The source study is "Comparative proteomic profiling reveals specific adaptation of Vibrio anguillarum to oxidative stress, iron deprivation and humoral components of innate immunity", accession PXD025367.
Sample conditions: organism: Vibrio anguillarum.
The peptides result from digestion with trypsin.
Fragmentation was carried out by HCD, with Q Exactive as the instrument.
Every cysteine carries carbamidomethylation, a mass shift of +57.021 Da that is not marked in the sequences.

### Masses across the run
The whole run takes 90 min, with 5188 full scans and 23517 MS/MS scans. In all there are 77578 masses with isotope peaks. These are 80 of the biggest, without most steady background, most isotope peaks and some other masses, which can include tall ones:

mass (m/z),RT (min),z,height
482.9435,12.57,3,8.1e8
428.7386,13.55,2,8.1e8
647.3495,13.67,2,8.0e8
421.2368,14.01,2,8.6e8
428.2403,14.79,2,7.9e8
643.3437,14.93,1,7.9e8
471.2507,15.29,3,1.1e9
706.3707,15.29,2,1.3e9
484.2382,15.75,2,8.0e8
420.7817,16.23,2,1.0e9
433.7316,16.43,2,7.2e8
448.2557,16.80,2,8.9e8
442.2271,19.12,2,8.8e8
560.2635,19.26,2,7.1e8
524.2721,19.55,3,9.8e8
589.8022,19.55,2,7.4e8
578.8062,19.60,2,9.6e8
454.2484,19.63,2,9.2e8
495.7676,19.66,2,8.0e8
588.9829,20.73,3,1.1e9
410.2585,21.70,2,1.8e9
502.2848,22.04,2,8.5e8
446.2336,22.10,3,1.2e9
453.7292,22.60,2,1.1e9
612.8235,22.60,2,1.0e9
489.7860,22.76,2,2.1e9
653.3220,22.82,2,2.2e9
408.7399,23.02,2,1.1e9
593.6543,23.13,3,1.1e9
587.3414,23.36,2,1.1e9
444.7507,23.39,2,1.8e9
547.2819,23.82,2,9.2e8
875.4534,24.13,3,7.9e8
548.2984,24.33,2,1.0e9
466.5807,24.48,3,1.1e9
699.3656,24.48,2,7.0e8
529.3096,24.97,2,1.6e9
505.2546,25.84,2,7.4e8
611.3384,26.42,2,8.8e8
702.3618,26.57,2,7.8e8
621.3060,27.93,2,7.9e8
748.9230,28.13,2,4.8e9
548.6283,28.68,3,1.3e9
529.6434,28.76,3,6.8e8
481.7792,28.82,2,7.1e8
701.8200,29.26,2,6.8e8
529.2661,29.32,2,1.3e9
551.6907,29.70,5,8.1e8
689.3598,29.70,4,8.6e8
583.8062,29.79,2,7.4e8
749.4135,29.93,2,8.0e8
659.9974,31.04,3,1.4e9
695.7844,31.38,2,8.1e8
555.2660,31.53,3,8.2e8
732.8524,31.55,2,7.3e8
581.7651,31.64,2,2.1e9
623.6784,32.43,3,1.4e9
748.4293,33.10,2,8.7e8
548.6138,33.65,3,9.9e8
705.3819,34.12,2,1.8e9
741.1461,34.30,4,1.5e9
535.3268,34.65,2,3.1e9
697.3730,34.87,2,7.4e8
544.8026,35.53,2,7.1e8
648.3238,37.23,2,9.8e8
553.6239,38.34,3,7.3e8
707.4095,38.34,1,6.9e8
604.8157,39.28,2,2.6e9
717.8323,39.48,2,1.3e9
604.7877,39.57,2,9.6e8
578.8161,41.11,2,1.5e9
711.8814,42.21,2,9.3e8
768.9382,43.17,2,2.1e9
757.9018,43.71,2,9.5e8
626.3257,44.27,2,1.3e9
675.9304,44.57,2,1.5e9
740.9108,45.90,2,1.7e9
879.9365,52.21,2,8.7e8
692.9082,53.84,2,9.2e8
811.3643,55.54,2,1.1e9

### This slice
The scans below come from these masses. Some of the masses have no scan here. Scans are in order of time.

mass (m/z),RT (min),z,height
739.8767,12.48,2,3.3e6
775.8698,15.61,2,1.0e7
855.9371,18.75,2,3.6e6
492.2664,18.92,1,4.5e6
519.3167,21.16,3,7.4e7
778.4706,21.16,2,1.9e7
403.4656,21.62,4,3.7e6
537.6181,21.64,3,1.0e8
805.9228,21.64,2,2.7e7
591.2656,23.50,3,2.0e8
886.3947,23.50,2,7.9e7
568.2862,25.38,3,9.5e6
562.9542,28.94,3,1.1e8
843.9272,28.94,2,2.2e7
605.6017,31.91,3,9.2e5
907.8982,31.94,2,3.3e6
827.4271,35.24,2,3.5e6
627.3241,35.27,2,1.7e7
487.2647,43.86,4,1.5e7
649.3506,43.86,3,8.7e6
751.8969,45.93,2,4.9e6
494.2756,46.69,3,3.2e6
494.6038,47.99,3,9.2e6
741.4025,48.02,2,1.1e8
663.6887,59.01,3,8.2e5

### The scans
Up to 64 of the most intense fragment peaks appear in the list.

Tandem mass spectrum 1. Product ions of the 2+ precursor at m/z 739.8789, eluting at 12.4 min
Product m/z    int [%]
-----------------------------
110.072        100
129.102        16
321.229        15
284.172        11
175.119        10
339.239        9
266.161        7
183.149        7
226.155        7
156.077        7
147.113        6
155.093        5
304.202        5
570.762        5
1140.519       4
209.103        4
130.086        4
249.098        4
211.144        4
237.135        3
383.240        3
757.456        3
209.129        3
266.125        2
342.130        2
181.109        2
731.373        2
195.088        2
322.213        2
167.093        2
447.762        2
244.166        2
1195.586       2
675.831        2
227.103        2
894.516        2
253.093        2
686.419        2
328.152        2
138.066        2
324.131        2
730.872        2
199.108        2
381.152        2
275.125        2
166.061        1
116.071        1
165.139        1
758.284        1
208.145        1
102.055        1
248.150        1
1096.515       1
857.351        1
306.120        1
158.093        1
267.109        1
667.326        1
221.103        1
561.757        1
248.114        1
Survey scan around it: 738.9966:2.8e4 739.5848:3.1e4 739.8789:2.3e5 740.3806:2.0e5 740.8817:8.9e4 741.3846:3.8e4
Fragment ions: y1 +K at 147.11, y2 +H at 284.17, y3 +V at 383.24, y10 at 1140.52, y10(2+) at 570.76, y12(2+) +PL at 675.83, b2 +KP at 226.16, b3 +L at 339.24, b10 at 1096.52, b11 +V at 1195.59, y1-H2O at 129.10, y1-NH3 at 130.09, y2-H2O at 266.16, y10-H2O(2+) at 561.76, b2-H2O at 208.15, b2-NH3 at 209.13, b3-H2O at 321.23, b3-NH3 at 322.21, precursor-H2O(2+) at 730.87, internal-PL-CO at 183.15, internal-PE-CO at 199.11, internal-PL at 211.14, internal-PE at 227.10, internal-VH at 237.14, internal-PED at 342.13, E immonium at 102.06, H immonium at 110.07, precursor-H2O(2+) 13C at 731.37
Candidates:
  KPLPEDSEAEVHK	0.99

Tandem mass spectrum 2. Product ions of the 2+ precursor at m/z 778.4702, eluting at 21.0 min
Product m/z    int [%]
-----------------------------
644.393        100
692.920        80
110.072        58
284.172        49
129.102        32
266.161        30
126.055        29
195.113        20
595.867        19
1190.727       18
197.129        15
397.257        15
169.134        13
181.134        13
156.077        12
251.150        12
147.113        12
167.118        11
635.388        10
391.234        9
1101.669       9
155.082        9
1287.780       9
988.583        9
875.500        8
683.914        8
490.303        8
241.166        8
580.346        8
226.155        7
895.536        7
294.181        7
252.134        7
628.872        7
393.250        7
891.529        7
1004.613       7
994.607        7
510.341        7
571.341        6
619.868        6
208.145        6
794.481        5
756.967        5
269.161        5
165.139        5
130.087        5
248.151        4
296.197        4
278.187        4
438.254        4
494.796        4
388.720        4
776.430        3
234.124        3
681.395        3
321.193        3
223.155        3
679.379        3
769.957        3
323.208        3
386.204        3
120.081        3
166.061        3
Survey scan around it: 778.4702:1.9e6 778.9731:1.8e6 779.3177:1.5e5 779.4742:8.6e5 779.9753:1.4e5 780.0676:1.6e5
Fragment ions: y1 +K at 147.11, y2 +H at 284.17, y3 +I at 397.26, y4 +I at 510.34, y7 +NAV at 794.48, y8 +T at 895.54, y9 +V at 994.61, y11 +PV at 1190.73, y11(2+) at 595.87, y12 +P at 1287.78, y12(2+) at 644.39, y13(2+) +P at 692.92, b2 +[Carbamyl]-KP at 269.16, b11(2+) at 580.35, y1-H2O at 129.10, y1-NH3 at 130.09, y2-H2O at 266.16, y12-H2O(2+) at 635.39, y13-H2O(2+) at 683.91, b2-H2O at 251.15, b2-NH3 at 252.13, b11-H2O(2+) at 571.34, a2 at 241.17, precursor-NH3(2+) at 769.96, internal-PP-CO at 167.12, internal-PV-CO at 169.13, internal-PP at 195.11, internal-PV at 197.13, internal-PPV at 294.18, internal-PVV at 296.20, internal-VTNA at 386.20, internal-PPPV at 391.23, internal-PPVV at 393.25, internal-PPPVV at 490.30, H immonium at 110.07
Candidates:
  [Carbamyl]-KPPPVVTNAVIIHK	0.90

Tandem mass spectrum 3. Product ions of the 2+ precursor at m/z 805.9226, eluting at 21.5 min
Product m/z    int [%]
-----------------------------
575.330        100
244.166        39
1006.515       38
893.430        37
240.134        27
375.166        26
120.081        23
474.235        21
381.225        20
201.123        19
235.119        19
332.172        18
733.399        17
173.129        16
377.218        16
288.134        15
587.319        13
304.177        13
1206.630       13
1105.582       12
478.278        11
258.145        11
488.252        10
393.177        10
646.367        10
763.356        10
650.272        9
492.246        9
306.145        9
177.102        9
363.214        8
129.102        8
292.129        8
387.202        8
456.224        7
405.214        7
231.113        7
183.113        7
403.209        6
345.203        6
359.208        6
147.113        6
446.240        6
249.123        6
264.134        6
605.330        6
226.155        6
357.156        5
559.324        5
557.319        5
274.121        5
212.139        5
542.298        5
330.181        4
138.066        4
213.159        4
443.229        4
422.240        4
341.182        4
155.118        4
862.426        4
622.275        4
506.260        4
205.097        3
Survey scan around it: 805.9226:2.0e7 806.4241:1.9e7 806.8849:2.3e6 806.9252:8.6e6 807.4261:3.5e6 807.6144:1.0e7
Fragment ions: y1 +K at 147.11, y2 +P at 244.17, y3 +H at 381.23, y4 +P at 478.28, y5 +P at 575.33, y6 +A at 646.37, y7 +S at 733.40, y8 +C at 893.43, y9 +I at 1006.52, y10 +V at 1105.58, y11 +T at 1206.63, b2 +LS at 201.12, b3 +G at 258.15, b4 +F at 405.21, b5 +T at 506.26, b6 +V at 605.33, y1-H2O at 129.10, y2-H2O at 226.16, y3-H2O at 363.21, b2-H2O at 183.11, b3-H2O at 240.13, b4-H2O at 387.20, b5-H2O at 488.25, b6-H2O at 587.32, a2 at 173.13, a4 at 377.22, internal-GF-CO at 177.10, internal-GF at 205.10, internal-VI at 213.16, internal-FT-H2O at 231.11, internal-PH at 235.12, internal-FT at 249.12, internal-IC at 274.12, internal-GFT-H2O at 288.13, internal-SGF at 292.13, internal-GFT at 306.15, internal-PPH at 332.17, internal-SGFT at 393.18, internal-APPH at 403.21, internal-TVIC at 474.24, F immonium at 120.08
Candidates:
  LSGFTVICSAPPHPK	0.99

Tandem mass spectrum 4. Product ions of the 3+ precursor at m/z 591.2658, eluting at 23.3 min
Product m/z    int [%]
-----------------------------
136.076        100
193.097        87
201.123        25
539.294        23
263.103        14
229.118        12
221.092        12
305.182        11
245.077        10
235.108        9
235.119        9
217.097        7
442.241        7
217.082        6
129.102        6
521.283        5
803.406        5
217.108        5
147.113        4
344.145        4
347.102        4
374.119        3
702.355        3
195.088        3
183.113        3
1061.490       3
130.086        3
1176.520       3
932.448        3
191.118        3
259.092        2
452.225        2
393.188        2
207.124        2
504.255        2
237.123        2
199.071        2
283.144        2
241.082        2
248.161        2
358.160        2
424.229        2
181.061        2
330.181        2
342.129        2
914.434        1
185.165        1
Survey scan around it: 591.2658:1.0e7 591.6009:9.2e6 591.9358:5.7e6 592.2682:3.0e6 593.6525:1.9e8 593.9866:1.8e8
Fragment ions: y1 +K at 147.11, y2 +T at 248.16, y3 +G at 305.18, y4 +H at 442.24, y5 +P at 539.29, y6 +Y at 702.36, y7 +T at 803.41, y8 +E at 932.45, y9 +E at 1061.49, y10 +D at 1176.52, b2 +GY at 221.09, y1-H2O at 129.10, y1-NH3 at 130.09, y4-H2O at 424.23, y5-H2O at 521.28, y8-H2O at 914.43, a2 at 193.10, internal-HG at 195.09, internal-DL-CO at 201.12, internal-PH-CO at 207.12, internal-DE-CO at 217.08, internal-DL at 229.12, internal-FD-CO at 235.11, internal-PH at 235.12, internal-EE-H2O at 241.08, internal-DE at 245.08, internal-EE at 259.09, internal-FD at 263.10, internal-DLD at 344.15, internal-LDE at 358.16, internal-DEE at 374.12, internal-PHGT at 393.19, Y immonium at 136.08
Candidates:
  GYFDLDEETYPHGTK	0.99

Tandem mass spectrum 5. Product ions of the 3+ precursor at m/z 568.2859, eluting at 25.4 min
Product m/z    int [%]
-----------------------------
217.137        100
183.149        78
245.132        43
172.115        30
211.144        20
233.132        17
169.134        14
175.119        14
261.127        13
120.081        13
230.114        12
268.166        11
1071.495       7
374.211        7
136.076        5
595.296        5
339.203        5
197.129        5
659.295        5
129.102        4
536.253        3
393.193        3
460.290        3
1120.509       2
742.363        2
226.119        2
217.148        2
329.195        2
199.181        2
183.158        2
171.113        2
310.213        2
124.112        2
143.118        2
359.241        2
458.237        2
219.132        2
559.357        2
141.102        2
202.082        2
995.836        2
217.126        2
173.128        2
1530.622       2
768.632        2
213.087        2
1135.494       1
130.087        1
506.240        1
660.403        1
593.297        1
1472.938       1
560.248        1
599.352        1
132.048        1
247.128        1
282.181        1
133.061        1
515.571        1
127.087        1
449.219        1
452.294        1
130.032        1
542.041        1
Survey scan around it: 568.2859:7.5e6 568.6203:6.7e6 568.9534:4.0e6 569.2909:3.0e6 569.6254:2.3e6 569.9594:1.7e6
Fragment ions: y1 +R at 175.12, y3 +AM[Oxidation] at 393.19, y5 +HE at 659.30, y10 at 1135.49, y12(3+) +PI at 449.22, b2 +MI at 245.13, y3-CH4SO at 329.20, y4-CH4SO at 458.24, y5-CH4SO at 595.30, y6-CH4SO at 742.36, y10-CH4SO at 1071.50, a2 at 217.14, internal-PIG at 268.17, internal-PIGA at 339.20, F immonium at 120.08
Candidates:
  MILPIGASNFHEAM[Oxidation]R	0.25

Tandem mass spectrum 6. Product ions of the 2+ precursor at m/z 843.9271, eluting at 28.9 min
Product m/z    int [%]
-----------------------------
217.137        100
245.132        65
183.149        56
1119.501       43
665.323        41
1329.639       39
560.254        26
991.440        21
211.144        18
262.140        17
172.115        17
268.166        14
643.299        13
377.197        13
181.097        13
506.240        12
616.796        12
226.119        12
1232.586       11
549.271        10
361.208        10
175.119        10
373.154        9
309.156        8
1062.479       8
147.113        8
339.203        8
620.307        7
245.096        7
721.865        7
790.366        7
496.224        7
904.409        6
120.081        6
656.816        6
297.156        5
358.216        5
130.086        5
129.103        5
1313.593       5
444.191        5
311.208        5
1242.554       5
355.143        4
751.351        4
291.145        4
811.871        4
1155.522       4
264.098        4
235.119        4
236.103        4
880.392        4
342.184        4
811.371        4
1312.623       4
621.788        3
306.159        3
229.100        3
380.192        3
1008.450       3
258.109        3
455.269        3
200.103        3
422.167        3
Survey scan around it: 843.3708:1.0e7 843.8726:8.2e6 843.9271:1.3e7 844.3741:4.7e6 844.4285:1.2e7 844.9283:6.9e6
Fragment ions: y1 +R at 175.12, y2 +M at 306.16, y3 +A at 377.20, y4 +E at 506.24, y5 +H at 643.30, y6 +F at 790.37, y7 +N at 904.41, y8 +S at 991.44, y8(2+) at 496.22, y9 +A at 1062.48, y10 +G at 1119.50, y10(2+) at 560.25, y11 +I at 1232.59, y11(2+) at 616.80, y12 +P at 1329.64, y12(2+) at 665.32, y13(2+) +L at 721.87, b2 +MI at 245.13, b3 +L at 358.22, b4 +P at 455.27, y7-NH3(2+) at 444.19, y12-NH3(2+) at 656.82, a2 at 217.14, internal-LP-CO at 183.15, internal-LP at 211.14, internal-PIG at 268.17, internal-PIGA at 339.20, F immonium at 120.08
Candidates:
  MILPIGASNFHEAMR	0.99

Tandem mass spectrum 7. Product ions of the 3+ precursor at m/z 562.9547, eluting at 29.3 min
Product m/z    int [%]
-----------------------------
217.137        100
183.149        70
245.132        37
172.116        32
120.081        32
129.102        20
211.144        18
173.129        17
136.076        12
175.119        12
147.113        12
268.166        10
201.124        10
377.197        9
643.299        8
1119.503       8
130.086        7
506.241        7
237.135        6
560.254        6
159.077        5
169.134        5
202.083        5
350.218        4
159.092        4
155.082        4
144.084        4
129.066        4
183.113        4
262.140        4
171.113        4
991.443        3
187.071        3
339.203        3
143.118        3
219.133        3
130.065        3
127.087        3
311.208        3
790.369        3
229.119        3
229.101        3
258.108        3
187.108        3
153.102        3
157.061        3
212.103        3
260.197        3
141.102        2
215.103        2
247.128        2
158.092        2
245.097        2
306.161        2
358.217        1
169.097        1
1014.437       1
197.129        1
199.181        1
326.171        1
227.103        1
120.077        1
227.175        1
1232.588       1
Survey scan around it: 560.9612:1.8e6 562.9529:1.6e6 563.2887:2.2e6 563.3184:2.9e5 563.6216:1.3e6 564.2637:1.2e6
Same neutral mass as scan 6, at another charge and at about the same time. Recurring here: that scan's y3, y4, y5, y6, y8, y10, y10(2+) and y11.
Fragment ions: y1 +R at 175.12, y2 +M at 306.16, y3 +A at 377.20, y4 +E at 506.24, y5 +H at 643.30, y6 +F at 790.37, y8 +SN at 991.44, y10 +GA at 1119.50, y10(2+) at 560.25, y11 +I at 1232.59, b2 +MI at 245.13, b3 +L at 358.22, y1-NH3 at 158.09, a2 at 217.14, internal-GA at 129.07, internal-IG-CO at 143.12, internal-AS at 159.08, internal-IG at 171.11, internal-LP-CO at 183.15, internal-IL-CO at 199.18, internal-SN at 202.08, internal-LP at 211.14, internal-IL at 227.18, internal-PIG at 268.17, internal-PIGA at 339.20, F immonium at 120.08
Candidates:
  MILPIGASNFHEAMR	0.99

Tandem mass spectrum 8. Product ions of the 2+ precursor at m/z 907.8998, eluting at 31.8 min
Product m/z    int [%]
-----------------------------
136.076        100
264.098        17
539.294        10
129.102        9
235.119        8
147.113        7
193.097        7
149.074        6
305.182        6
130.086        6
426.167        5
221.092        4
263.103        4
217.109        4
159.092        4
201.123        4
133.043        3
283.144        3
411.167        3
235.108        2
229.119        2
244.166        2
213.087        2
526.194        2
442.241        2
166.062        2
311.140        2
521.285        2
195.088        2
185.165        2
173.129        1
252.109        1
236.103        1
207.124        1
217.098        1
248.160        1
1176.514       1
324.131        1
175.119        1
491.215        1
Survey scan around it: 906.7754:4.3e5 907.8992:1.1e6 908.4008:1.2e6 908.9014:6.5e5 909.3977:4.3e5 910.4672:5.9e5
Compared with scan 4, the neutral mass is about 43.01 Da heavier. Recurring here: that scan's y1, y2, y3, y4, y5 and y10. Shifted by that mass: scan 4's b2 to 264.10.
Fragment ions: y1 +K at 147.11, y2 +T at 248.16, y3 +G at 305.18, y4 +H at 442.24, y5 +P at 539.29, y10 at 1176.51, b2 +[Carbamyl]-GY at 264.10, b3 +F at 411.17, b4 +D at 526.19, y1-H2O at 129.10, y1-NH3 at 130.09, y5-H2O at 521.29, a2 at 236.10, internal-HG at 195.09, internal-DL-CO at 201.12, internal-PH-CO at 207.12, internal-DL at 229.12, internal-FD-CO at 235.11, internal-PH at 235.12, internal-FD at 263.10, internal-YF-CO at 283.14, internal-YF at 311.14, internal-YFD at 426.17, internal-FDLD at 491.22, Y immonium at 136.08
Candidates:
  [Carbamyl]-GYFDLDEETYPHGTK	0.85

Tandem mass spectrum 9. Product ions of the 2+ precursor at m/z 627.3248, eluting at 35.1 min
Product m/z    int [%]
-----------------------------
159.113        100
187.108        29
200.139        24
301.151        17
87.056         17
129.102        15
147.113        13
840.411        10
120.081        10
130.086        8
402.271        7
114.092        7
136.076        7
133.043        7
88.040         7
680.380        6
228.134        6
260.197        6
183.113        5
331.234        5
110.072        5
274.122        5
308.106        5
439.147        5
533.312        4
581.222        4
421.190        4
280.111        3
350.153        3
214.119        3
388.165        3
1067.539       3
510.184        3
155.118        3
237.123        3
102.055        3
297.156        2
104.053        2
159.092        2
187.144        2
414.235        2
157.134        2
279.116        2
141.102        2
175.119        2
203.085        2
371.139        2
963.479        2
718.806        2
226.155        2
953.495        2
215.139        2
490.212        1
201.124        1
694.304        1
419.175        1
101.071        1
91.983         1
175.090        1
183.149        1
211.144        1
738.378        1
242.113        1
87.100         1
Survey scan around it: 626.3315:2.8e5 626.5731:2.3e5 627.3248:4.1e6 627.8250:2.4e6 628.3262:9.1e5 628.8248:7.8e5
Fragment ions: y1 +K at 147.11, y2 +I at 260.20, y3 +A at 331.23, y4 +A at 402.27, y5 +M at 533.31, y6 +F at 680.38, y7 +C at 840.41, y8 +L at 953.50, y9 +N at 1067.54, b2 +SV at 187.11, b3 +N at 301.15, b4 +L at 414.24, y1-H2O at 129.10, y1-NH3 at 130.09, a2 at 159.11, internal-MA-CO at 175.09, internal-NL-CO at 200.14, internal-MA at 203.09, internal-VN at 214.12, internal-NL at 228.13, internal-LC at 274.12, internal-FM at 279.12, internal-CF-CO at 280.11, internal-CF at 308.11, internal-FMA at 350.15, internal-NLC at 388.17, internal-LCF at 421.19, internal-CFM at 439.15, internal-CFMA at 510.18, N immonium at 87.06, M immonium at 104.05, F immonium at 120.08, C(cam) immonium at 133.04
Candidates:
  SVNLCFMAAIK	0.99

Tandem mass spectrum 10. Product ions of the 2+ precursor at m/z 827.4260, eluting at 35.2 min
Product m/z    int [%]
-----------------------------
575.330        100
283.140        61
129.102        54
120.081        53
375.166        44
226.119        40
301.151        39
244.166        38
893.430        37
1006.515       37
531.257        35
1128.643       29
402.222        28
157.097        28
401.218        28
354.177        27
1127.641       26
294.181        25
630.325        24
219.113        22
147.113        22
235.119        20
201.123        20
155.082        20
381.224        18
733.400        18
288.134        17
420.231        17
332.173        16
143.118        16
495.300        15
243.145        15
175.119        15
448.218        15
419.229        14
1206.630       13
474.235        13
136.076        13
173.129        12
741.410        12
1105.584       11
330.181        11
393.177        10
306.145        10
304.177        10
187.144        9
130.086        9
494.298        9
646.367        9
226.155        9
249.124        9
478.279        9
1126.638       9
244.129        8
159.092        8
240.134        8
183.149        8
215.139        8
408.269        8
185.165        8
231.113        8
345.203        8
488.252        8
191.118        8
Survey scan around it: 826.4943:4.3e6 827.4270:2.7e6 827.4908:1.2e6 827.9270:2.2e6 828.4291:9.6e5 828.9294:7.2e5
Against scan 3, the neutral mass is about 43.01 Da heavier. Recurring here: scan 3's y4, y5, y6, y7, y8, y9, y10 and y11. Moved by the same mass: scan 3's b2 to 244.13, b3 to 301.15, b4 to 448.22.
Fragment ions: y1 +K at 147.11, y2 +P at 244.17, y3 +H at 381.22, y4 +P at 478.28, y5 +P at 575.33, y6 +A at 646.37, y7 +S at 733.40, y8 +C at 893.43, y9 +I at 1006.52, y10 +V at 1105.58, y11 +T at 1206.63, b1 +[Carbamyl]-L at 157.10, b2 +S at 244.13, b3 +G at 301.15, b4 +F at 448.22, y1-NH3 at 130.09, y2-H2O at 226.16, b2-H2O at 226.12, b3-H2O at 283.14, b5-H2O at 531.26, b6-H2O at 630.33, a1 at 129.10, internal-TV-CO at 173.13, internal-TV at 201.12, internal-FT-H2O at 231.11, internal-PH at 235.12, internal-FT at 249.12, internal-GFT-H2O at 288.13, internal-GFT at 306.15, internal-PPH at 332.17, internal-SGFT at 393.18, internal-TVIC at 474.24, F immonium at 120.08
Candidates:
  [Carbamyl]-LSGFTVICSAPPHPK	0.90

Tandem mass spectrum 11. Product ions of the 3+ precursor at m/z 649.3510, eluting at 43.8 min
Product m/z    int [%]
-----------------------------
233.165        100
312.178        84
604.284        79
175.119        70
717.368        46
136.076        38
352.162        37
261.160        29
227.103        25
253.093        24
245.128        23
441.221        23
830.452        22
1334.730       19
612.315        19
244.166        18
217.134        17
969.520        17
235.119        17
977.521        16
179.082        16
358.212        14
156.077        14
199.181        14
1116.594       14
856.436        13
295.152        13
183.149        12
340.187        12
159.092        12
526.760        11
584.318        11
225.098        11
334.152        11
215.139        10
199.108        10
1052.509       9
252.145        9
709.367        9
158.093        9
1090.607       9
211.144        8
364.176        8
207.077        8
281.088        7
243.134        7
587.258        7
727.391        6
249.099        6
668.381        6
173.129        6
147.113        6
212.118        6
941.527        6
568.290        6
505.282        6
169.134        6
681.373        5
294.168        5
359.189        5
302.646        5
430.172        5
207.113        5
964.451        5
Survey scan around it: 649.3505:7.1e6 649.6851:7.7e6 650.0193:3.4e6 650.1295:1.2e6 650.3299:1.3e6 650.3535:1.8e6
Fragment ions: y1 +R at 175.12, y2 +H at 312.18, y3 +E at 441.22, y4 +Y at 604.28, y4(2+) at 302.65, y5 +I at 717.37, y5(2+) at 359.19, y6 +L at 830.45, y7 +F at 977.52, y8 +L at 1090.61, y10 +PF at 1334.73, b2 +FI at 261.16, b5 +VDH at 612.32, b6 +P at 709.37, b7 +F at 856.44, b8 +L at 969.52, b9 +F at 1116.59, y1-NH3 at 158.09, y2-H2O at 294.17, y2-NH3 at 295.15, y4-NH3 at 587.26, y11-H2O(2+) at 727.39, a2 at 233.17, a5 at 584.32, a6 at 681.37, a8 at 941.53, internal-PF-CO at 217.13, internal-DH-CO at 225.10, internal-HP at 235.12, internal-PF at 245.13, internal-DH at 253.09, internal-VDH at 352.16, internal-PFL at 358.21, internal-YEH at 430.17, internal-PFLF at 505.28, Y immonium at 136.08
Candidates:
  FIVDHPFLFLIYEHR	0.99

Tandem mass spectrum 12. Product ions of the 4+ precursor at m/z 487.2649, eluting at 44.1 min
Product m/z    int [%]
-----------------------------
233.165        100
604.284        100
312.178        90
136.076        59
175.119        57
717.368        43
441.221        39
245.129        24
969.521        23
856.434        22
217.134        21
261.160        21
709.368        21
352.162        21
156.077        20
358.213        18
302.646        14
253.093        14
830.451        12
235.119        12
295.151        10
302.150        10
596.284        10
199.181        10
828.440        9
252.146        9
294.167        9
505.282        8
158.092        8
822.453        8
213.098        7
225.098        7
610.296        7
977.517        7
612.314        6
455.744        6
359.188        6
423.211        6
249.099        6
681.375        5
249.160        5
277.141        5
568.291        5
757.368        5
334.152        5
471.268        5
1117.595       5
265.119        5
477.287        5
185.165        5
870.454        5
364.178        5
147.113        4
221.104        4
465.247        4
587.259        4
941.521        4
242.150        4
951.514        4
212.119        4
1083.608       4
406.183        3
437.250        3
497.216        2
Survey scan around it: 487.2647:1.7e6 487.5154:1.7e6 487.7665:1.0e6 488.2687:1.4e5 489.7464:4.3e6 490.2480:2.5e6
Same neutral mass as scan 11, in a different charge state and at about the same time. Recurring here: scan 11's y2, y3, y4, y4(2+), y5, y5(2+), y6 and y7.
Fragment ions: y1 +R at 175.12, y2 +H at 312.18, y3 +E at 441.22, y4 +Y at 604.28, y4(2+) at 302.65, y5 +I at 717.37, y5(2+) at 359.19, y6 +L at 830.45, y7 +F at 977.52, b2 +FI at 261.16, b5 +VDH at 612.31, b6 +P at 709.37, b7 +F at 856.43, b8 +L at 969.52, y1-NH3 at 158.09, y2-H2O at 294.17, y2-NH3 at 295.15, y3-H2O at 423.21, y4-NH3 at 587.26, b8-H2O at 951.51, a2 at 233.17, a6 at 681.38, a7 at 828.44, a8 at 941.52, internal-PF-CO at 217.13, internal-DH-CO at 225.10, internal-HP at 235.12, internal-PF at 245.13, internal-DH at 253.09, internal-VDH at 352.16, internal-PFL at 358.21, internal-IVDH at 465.25, internal-DHPF at 497.22, internal-PFLF at 505.28, Y immonium at 136.08
Candidates:
  FIVDHPFLFLIYEHR	0.99

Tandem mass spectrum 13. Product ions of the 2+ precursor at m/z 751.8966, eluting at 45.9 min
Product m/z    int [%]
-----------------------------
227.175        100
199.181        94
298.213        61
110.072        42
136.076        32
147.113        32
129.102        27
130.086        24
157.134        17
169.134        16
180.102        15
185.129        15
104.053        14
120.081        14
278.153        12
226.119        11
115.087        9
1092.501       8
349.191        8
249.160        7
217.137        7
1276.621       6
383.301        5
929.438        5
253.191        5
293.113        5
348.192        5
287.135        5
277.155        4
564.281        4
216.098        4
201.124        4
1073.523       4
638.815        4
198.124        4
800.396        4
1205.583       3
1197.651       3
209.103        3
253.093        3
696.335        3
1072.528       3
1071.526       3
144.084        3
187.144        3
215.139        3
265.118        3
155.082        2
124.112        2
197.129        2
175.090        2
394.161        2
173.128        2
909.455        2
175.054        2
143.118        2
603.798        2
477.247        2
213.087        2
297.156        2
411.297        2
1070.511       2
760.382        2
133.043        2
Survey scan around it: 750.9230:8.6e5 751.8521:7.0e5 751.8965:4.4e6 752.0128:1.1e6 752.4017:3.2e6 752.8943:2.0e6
Fragment ions: y1 +K at 147.11, y2 +M at 278.15, y3 +A at 349.19, y4 +Q at 477.25, y5 +S at 564.28, y8 +E[Cation:Na]TI at 929.44, y9 +Y at 1092.50, y10 +L at 1205.58, y11 +A at 1276.62, y11(2+) at 638.82, b2 +LL at 227.18, b3 +A at 298.21, b4 +L at 411.30, y1-H2O at 129.10, y1-NH3 at 130.09, a2 at 199.18, a4 at 383.30, internal-LA-CO at 157.13, internal-IS-CO at 173.13, internal-LA at 185.13, internal-TI-CO at 187.14, internal-TI-H2O at 197.13, internal-IS at 201.12, internal-TI at 215.14, internal-SQ at 216.10, internal-LY-CO at 249.16, internal-LY at 277.16, internal-SQA at 287.14, internal-ALY at 348.19, M immonium at 104.05, Y immonium at 136.08
Candidates:
  LLALYETISQAMK + a sodium ion in place of a proton (+21.982 Da) (site open)	0.90

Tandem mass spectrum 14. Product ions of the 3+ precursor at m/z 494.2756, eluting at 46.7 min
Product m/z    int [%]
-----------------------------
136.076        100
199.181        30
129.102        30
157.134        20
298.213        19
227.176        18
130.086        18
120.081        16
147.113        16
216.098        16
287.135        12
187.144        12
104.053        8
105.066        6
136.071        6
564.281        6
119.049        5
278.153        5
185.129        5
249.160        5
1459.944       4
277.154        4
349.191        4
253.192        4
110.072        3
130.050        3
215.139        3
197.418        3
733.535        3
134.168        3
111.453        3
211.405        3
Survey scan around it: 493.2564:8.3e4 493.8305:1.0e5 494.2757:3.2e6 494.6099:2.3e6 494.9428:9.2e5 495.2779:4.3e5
Relative to scan 13, the neutral mass is about 21.97 Da lighter. The peaks in common include that scan's b2, b3, y1, y2, y3 and y5.
Fragment ions: y1 +K at 147.11, y2 +M at 278.15, y3 +A at 349.19, y5 +SQ at 564.28, b2 +LL at 227.18, b3 +A at 298.21, y1-H2O at 129.10, y1-NH3 at 130.09, a2 at 199.18, internal-LA-CO at 157.13, internal-LA at 185.13, internal-TI-CO at 187.14, internal-TI at 215.14, internal-SQ at 216.10, internal-LY-CO at 249.16, internal-LY at 277.15, internal-SQA at 287.14, M immonium at 104.05, Y immonium at 136.08
Candidates:
  LLALYETISQAMK	0.99

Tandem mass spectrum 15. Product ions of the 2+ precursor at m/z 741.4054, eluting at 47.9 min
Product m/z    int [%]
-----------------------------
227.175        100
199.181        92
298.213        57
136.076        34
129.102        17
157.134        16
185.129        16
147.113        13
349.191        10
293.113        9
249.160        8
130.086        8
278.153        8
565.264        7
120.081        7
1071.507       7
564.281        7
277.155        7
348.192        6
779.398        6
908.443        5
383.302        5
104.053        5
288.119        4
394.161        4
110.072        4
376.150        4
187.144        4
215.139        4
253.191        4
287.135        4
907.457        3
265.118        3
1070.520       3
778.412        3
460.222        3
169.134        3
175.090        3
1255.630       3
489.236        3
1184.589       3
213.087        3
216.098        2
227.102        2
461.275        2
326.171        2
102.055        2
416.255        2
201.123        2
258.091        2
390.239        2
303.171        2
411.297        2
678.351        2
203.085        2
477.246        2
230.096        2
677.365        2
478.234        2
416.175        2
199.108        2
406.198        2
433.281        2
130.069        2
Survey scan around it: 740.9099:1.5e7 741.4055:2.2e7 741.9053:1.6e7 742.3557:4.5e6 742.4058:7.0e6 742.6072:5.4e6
Relative to scan 14, the neutral mass is about 0.99 Da heavier. The peaks in common include that scan's b2, b3, y1, y2 and y3. Moved by the same mass: that scan's y5 to 565.26.
Fragment ions: y1 +K at 147.11, y2 +M at 278.15, y3 +A at 349.19, y4 +Q[Deamidated] at 478.23, y5 +S at 565.26, y6 +I at 678.35, y7 +T at 779.40, y8 +E at 908.44, y9 +Y at 1071.51, y10 +L at 1184.59, y11 +A at 1255.63, b2 +LL at 227.18, b3 +A at 298.21, b4 +L at 411.30, y1-H2O at 129.10, y1-NH3 at 130.09, y4-H2O at 460.22, a2 at 199.18, a4 at 383.30, internal-LA-CO at 157.13, internal-AM-CO at 175.09, internal-LA at 185.13, internal-TI-CO at 187.14, internal-IS at 201.12, internal-AM at 203.09, internal-TI at 215.14, internal-LY-CO at 249.16, internal-YE-CO at 265.12, internal-LY at 277.16, internal-SQ[Deamidated]A at 288.12, internal-YE at 293.11, internal-ALY at 348.19, internal-YET-H2O at 376.15, internal-YET at 394.16, internal-LYE at 406.20, internal-LALY at 461.28, E immonium at 102.06, M immonium at 104.05, Y immonium at 136.08
Candidates:
  LLALYETISQ[Deamidated]AMK	0.85

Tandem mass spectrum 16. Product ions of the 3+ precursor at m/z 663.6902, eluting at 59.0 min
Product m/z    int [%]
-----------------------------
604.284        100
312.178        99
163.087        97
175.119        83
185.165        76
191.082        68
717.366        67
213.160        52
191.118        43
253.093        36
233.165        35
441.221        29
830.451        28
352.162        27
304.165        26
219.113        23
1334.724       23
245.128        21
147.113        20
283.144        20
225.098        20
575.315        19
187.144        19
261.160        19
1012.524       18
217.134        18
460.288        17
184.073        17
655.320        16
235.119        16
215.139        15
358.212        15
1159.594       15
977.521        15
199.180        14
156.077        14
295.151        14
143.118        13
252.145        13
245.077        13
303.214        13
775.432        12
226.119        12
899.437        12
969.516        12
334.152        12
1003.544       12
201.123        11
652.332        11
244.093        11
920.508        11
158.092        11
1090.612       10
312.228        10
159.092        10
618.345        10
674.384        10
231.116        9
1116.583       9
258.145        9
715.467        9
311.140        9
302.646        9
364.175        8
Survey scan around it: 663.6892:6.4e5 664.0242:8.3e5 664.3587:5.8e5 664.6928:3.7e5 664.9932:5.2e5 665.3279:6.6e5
Compared with scan 11, the neutral mass is about 43.02 Da heavier. Shared peaks include that scan's y3, y4, y4(2+), y5, y6, y7, y8 and y10. Moved by the same mass: scan 11's b5 to 655.32, b7 to 899.44, b8 to 1012.52, b9 to 1159.59.
Fragment ions: y1 +R at 175.12, y2 +H at 312.18, y3 +E at 441.22, y4 +Y at 604.28, y4(2+) at 302.65, y5 +I at 717.37, y6 +L at 830.45, y7 +F at 977.52, y8 +L at 1090.61, y10 +PF at 1334.72, b1 +[Carbamyl]-F at 191.08, b2 +I at 304.17, b5 +VDH at 655.32, b7 +PF at 899.44, b8 +L at 1012.52, b9 +F at 1159.59, y1-NH3 at 158.09, y2-NH3 at 295.15, a1 at 163.09, internal-IV-CO at 185.17, internal-IV at 213.16, internal-PF-CO at 217.13, internal-DH-CO at 225.10, internal-FL-CO at 233.17, internal-HP at 235.12, internal-PF at 245.13, internal-DH at 253.09, internal-FL at 261.16, internal-VDH at 352.16, internal-PFL at 358.21
Candidates:
  [Carbamyl]-FIVDHPFLFLIYEHR	0.90

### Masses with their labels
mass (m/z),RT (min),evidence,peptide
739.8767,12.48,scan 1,KPLPEDSEAEVHK
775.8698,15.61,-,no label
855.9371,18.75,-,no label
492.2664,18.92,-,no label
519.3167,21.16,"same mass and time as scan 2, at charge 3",[Carbamyl]-KPPPVVTNAVIIHK
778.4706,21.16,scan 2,[Carbamyl]-KPPPVVTNAVIIHK
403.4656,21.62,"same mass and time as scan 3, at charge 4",LSGFTVICSAPPHPK
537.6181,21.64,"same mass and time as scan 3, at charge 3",LSGFTVICSAPPHPK
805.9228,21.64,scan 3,LSGFTVICSAPPHPK
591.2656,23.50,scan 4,GYFDLDEETYPHGTK
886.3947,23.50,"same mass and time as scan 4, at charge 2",GYFDLDEETYPHGTK
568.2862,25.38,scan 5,MILPIGASNFHEAM[Oxidation]R (only a guess)
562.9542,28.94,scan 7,MILPIGASNFHEAMR
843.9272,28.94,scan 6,MILPIGASNFHEAMR
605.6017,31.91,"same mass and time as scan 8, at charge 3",[Carbamyl]-GYFDLDEETYPHGTK
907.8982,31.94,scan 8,[Carbamyl]-GYFDLDEETYPHGTK
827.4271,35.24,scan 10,[Carbamyl]-LSGFTVICSAPPHPK
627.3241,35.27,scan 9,SVNLCFMAAIK
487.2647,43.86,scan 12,FIVDHPFLFLIYEHR
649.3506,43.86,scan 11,FIVDHPFLFLIYEHR
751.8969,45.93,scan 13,"LLALYETISQAMK, carrying a sodium ion in place of a proton (+21.982 Da) at an undetermined site"
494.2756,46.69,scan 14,LLALYETISQAMK
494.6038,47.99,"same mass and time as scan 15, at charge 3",LLALYETISQ[Deamidated]AMK
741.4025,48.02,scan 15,LLALYETISQ[Deamidated]AMK
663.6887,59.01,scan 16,[Carbamyl]-FIVDHPFLFLIYEHR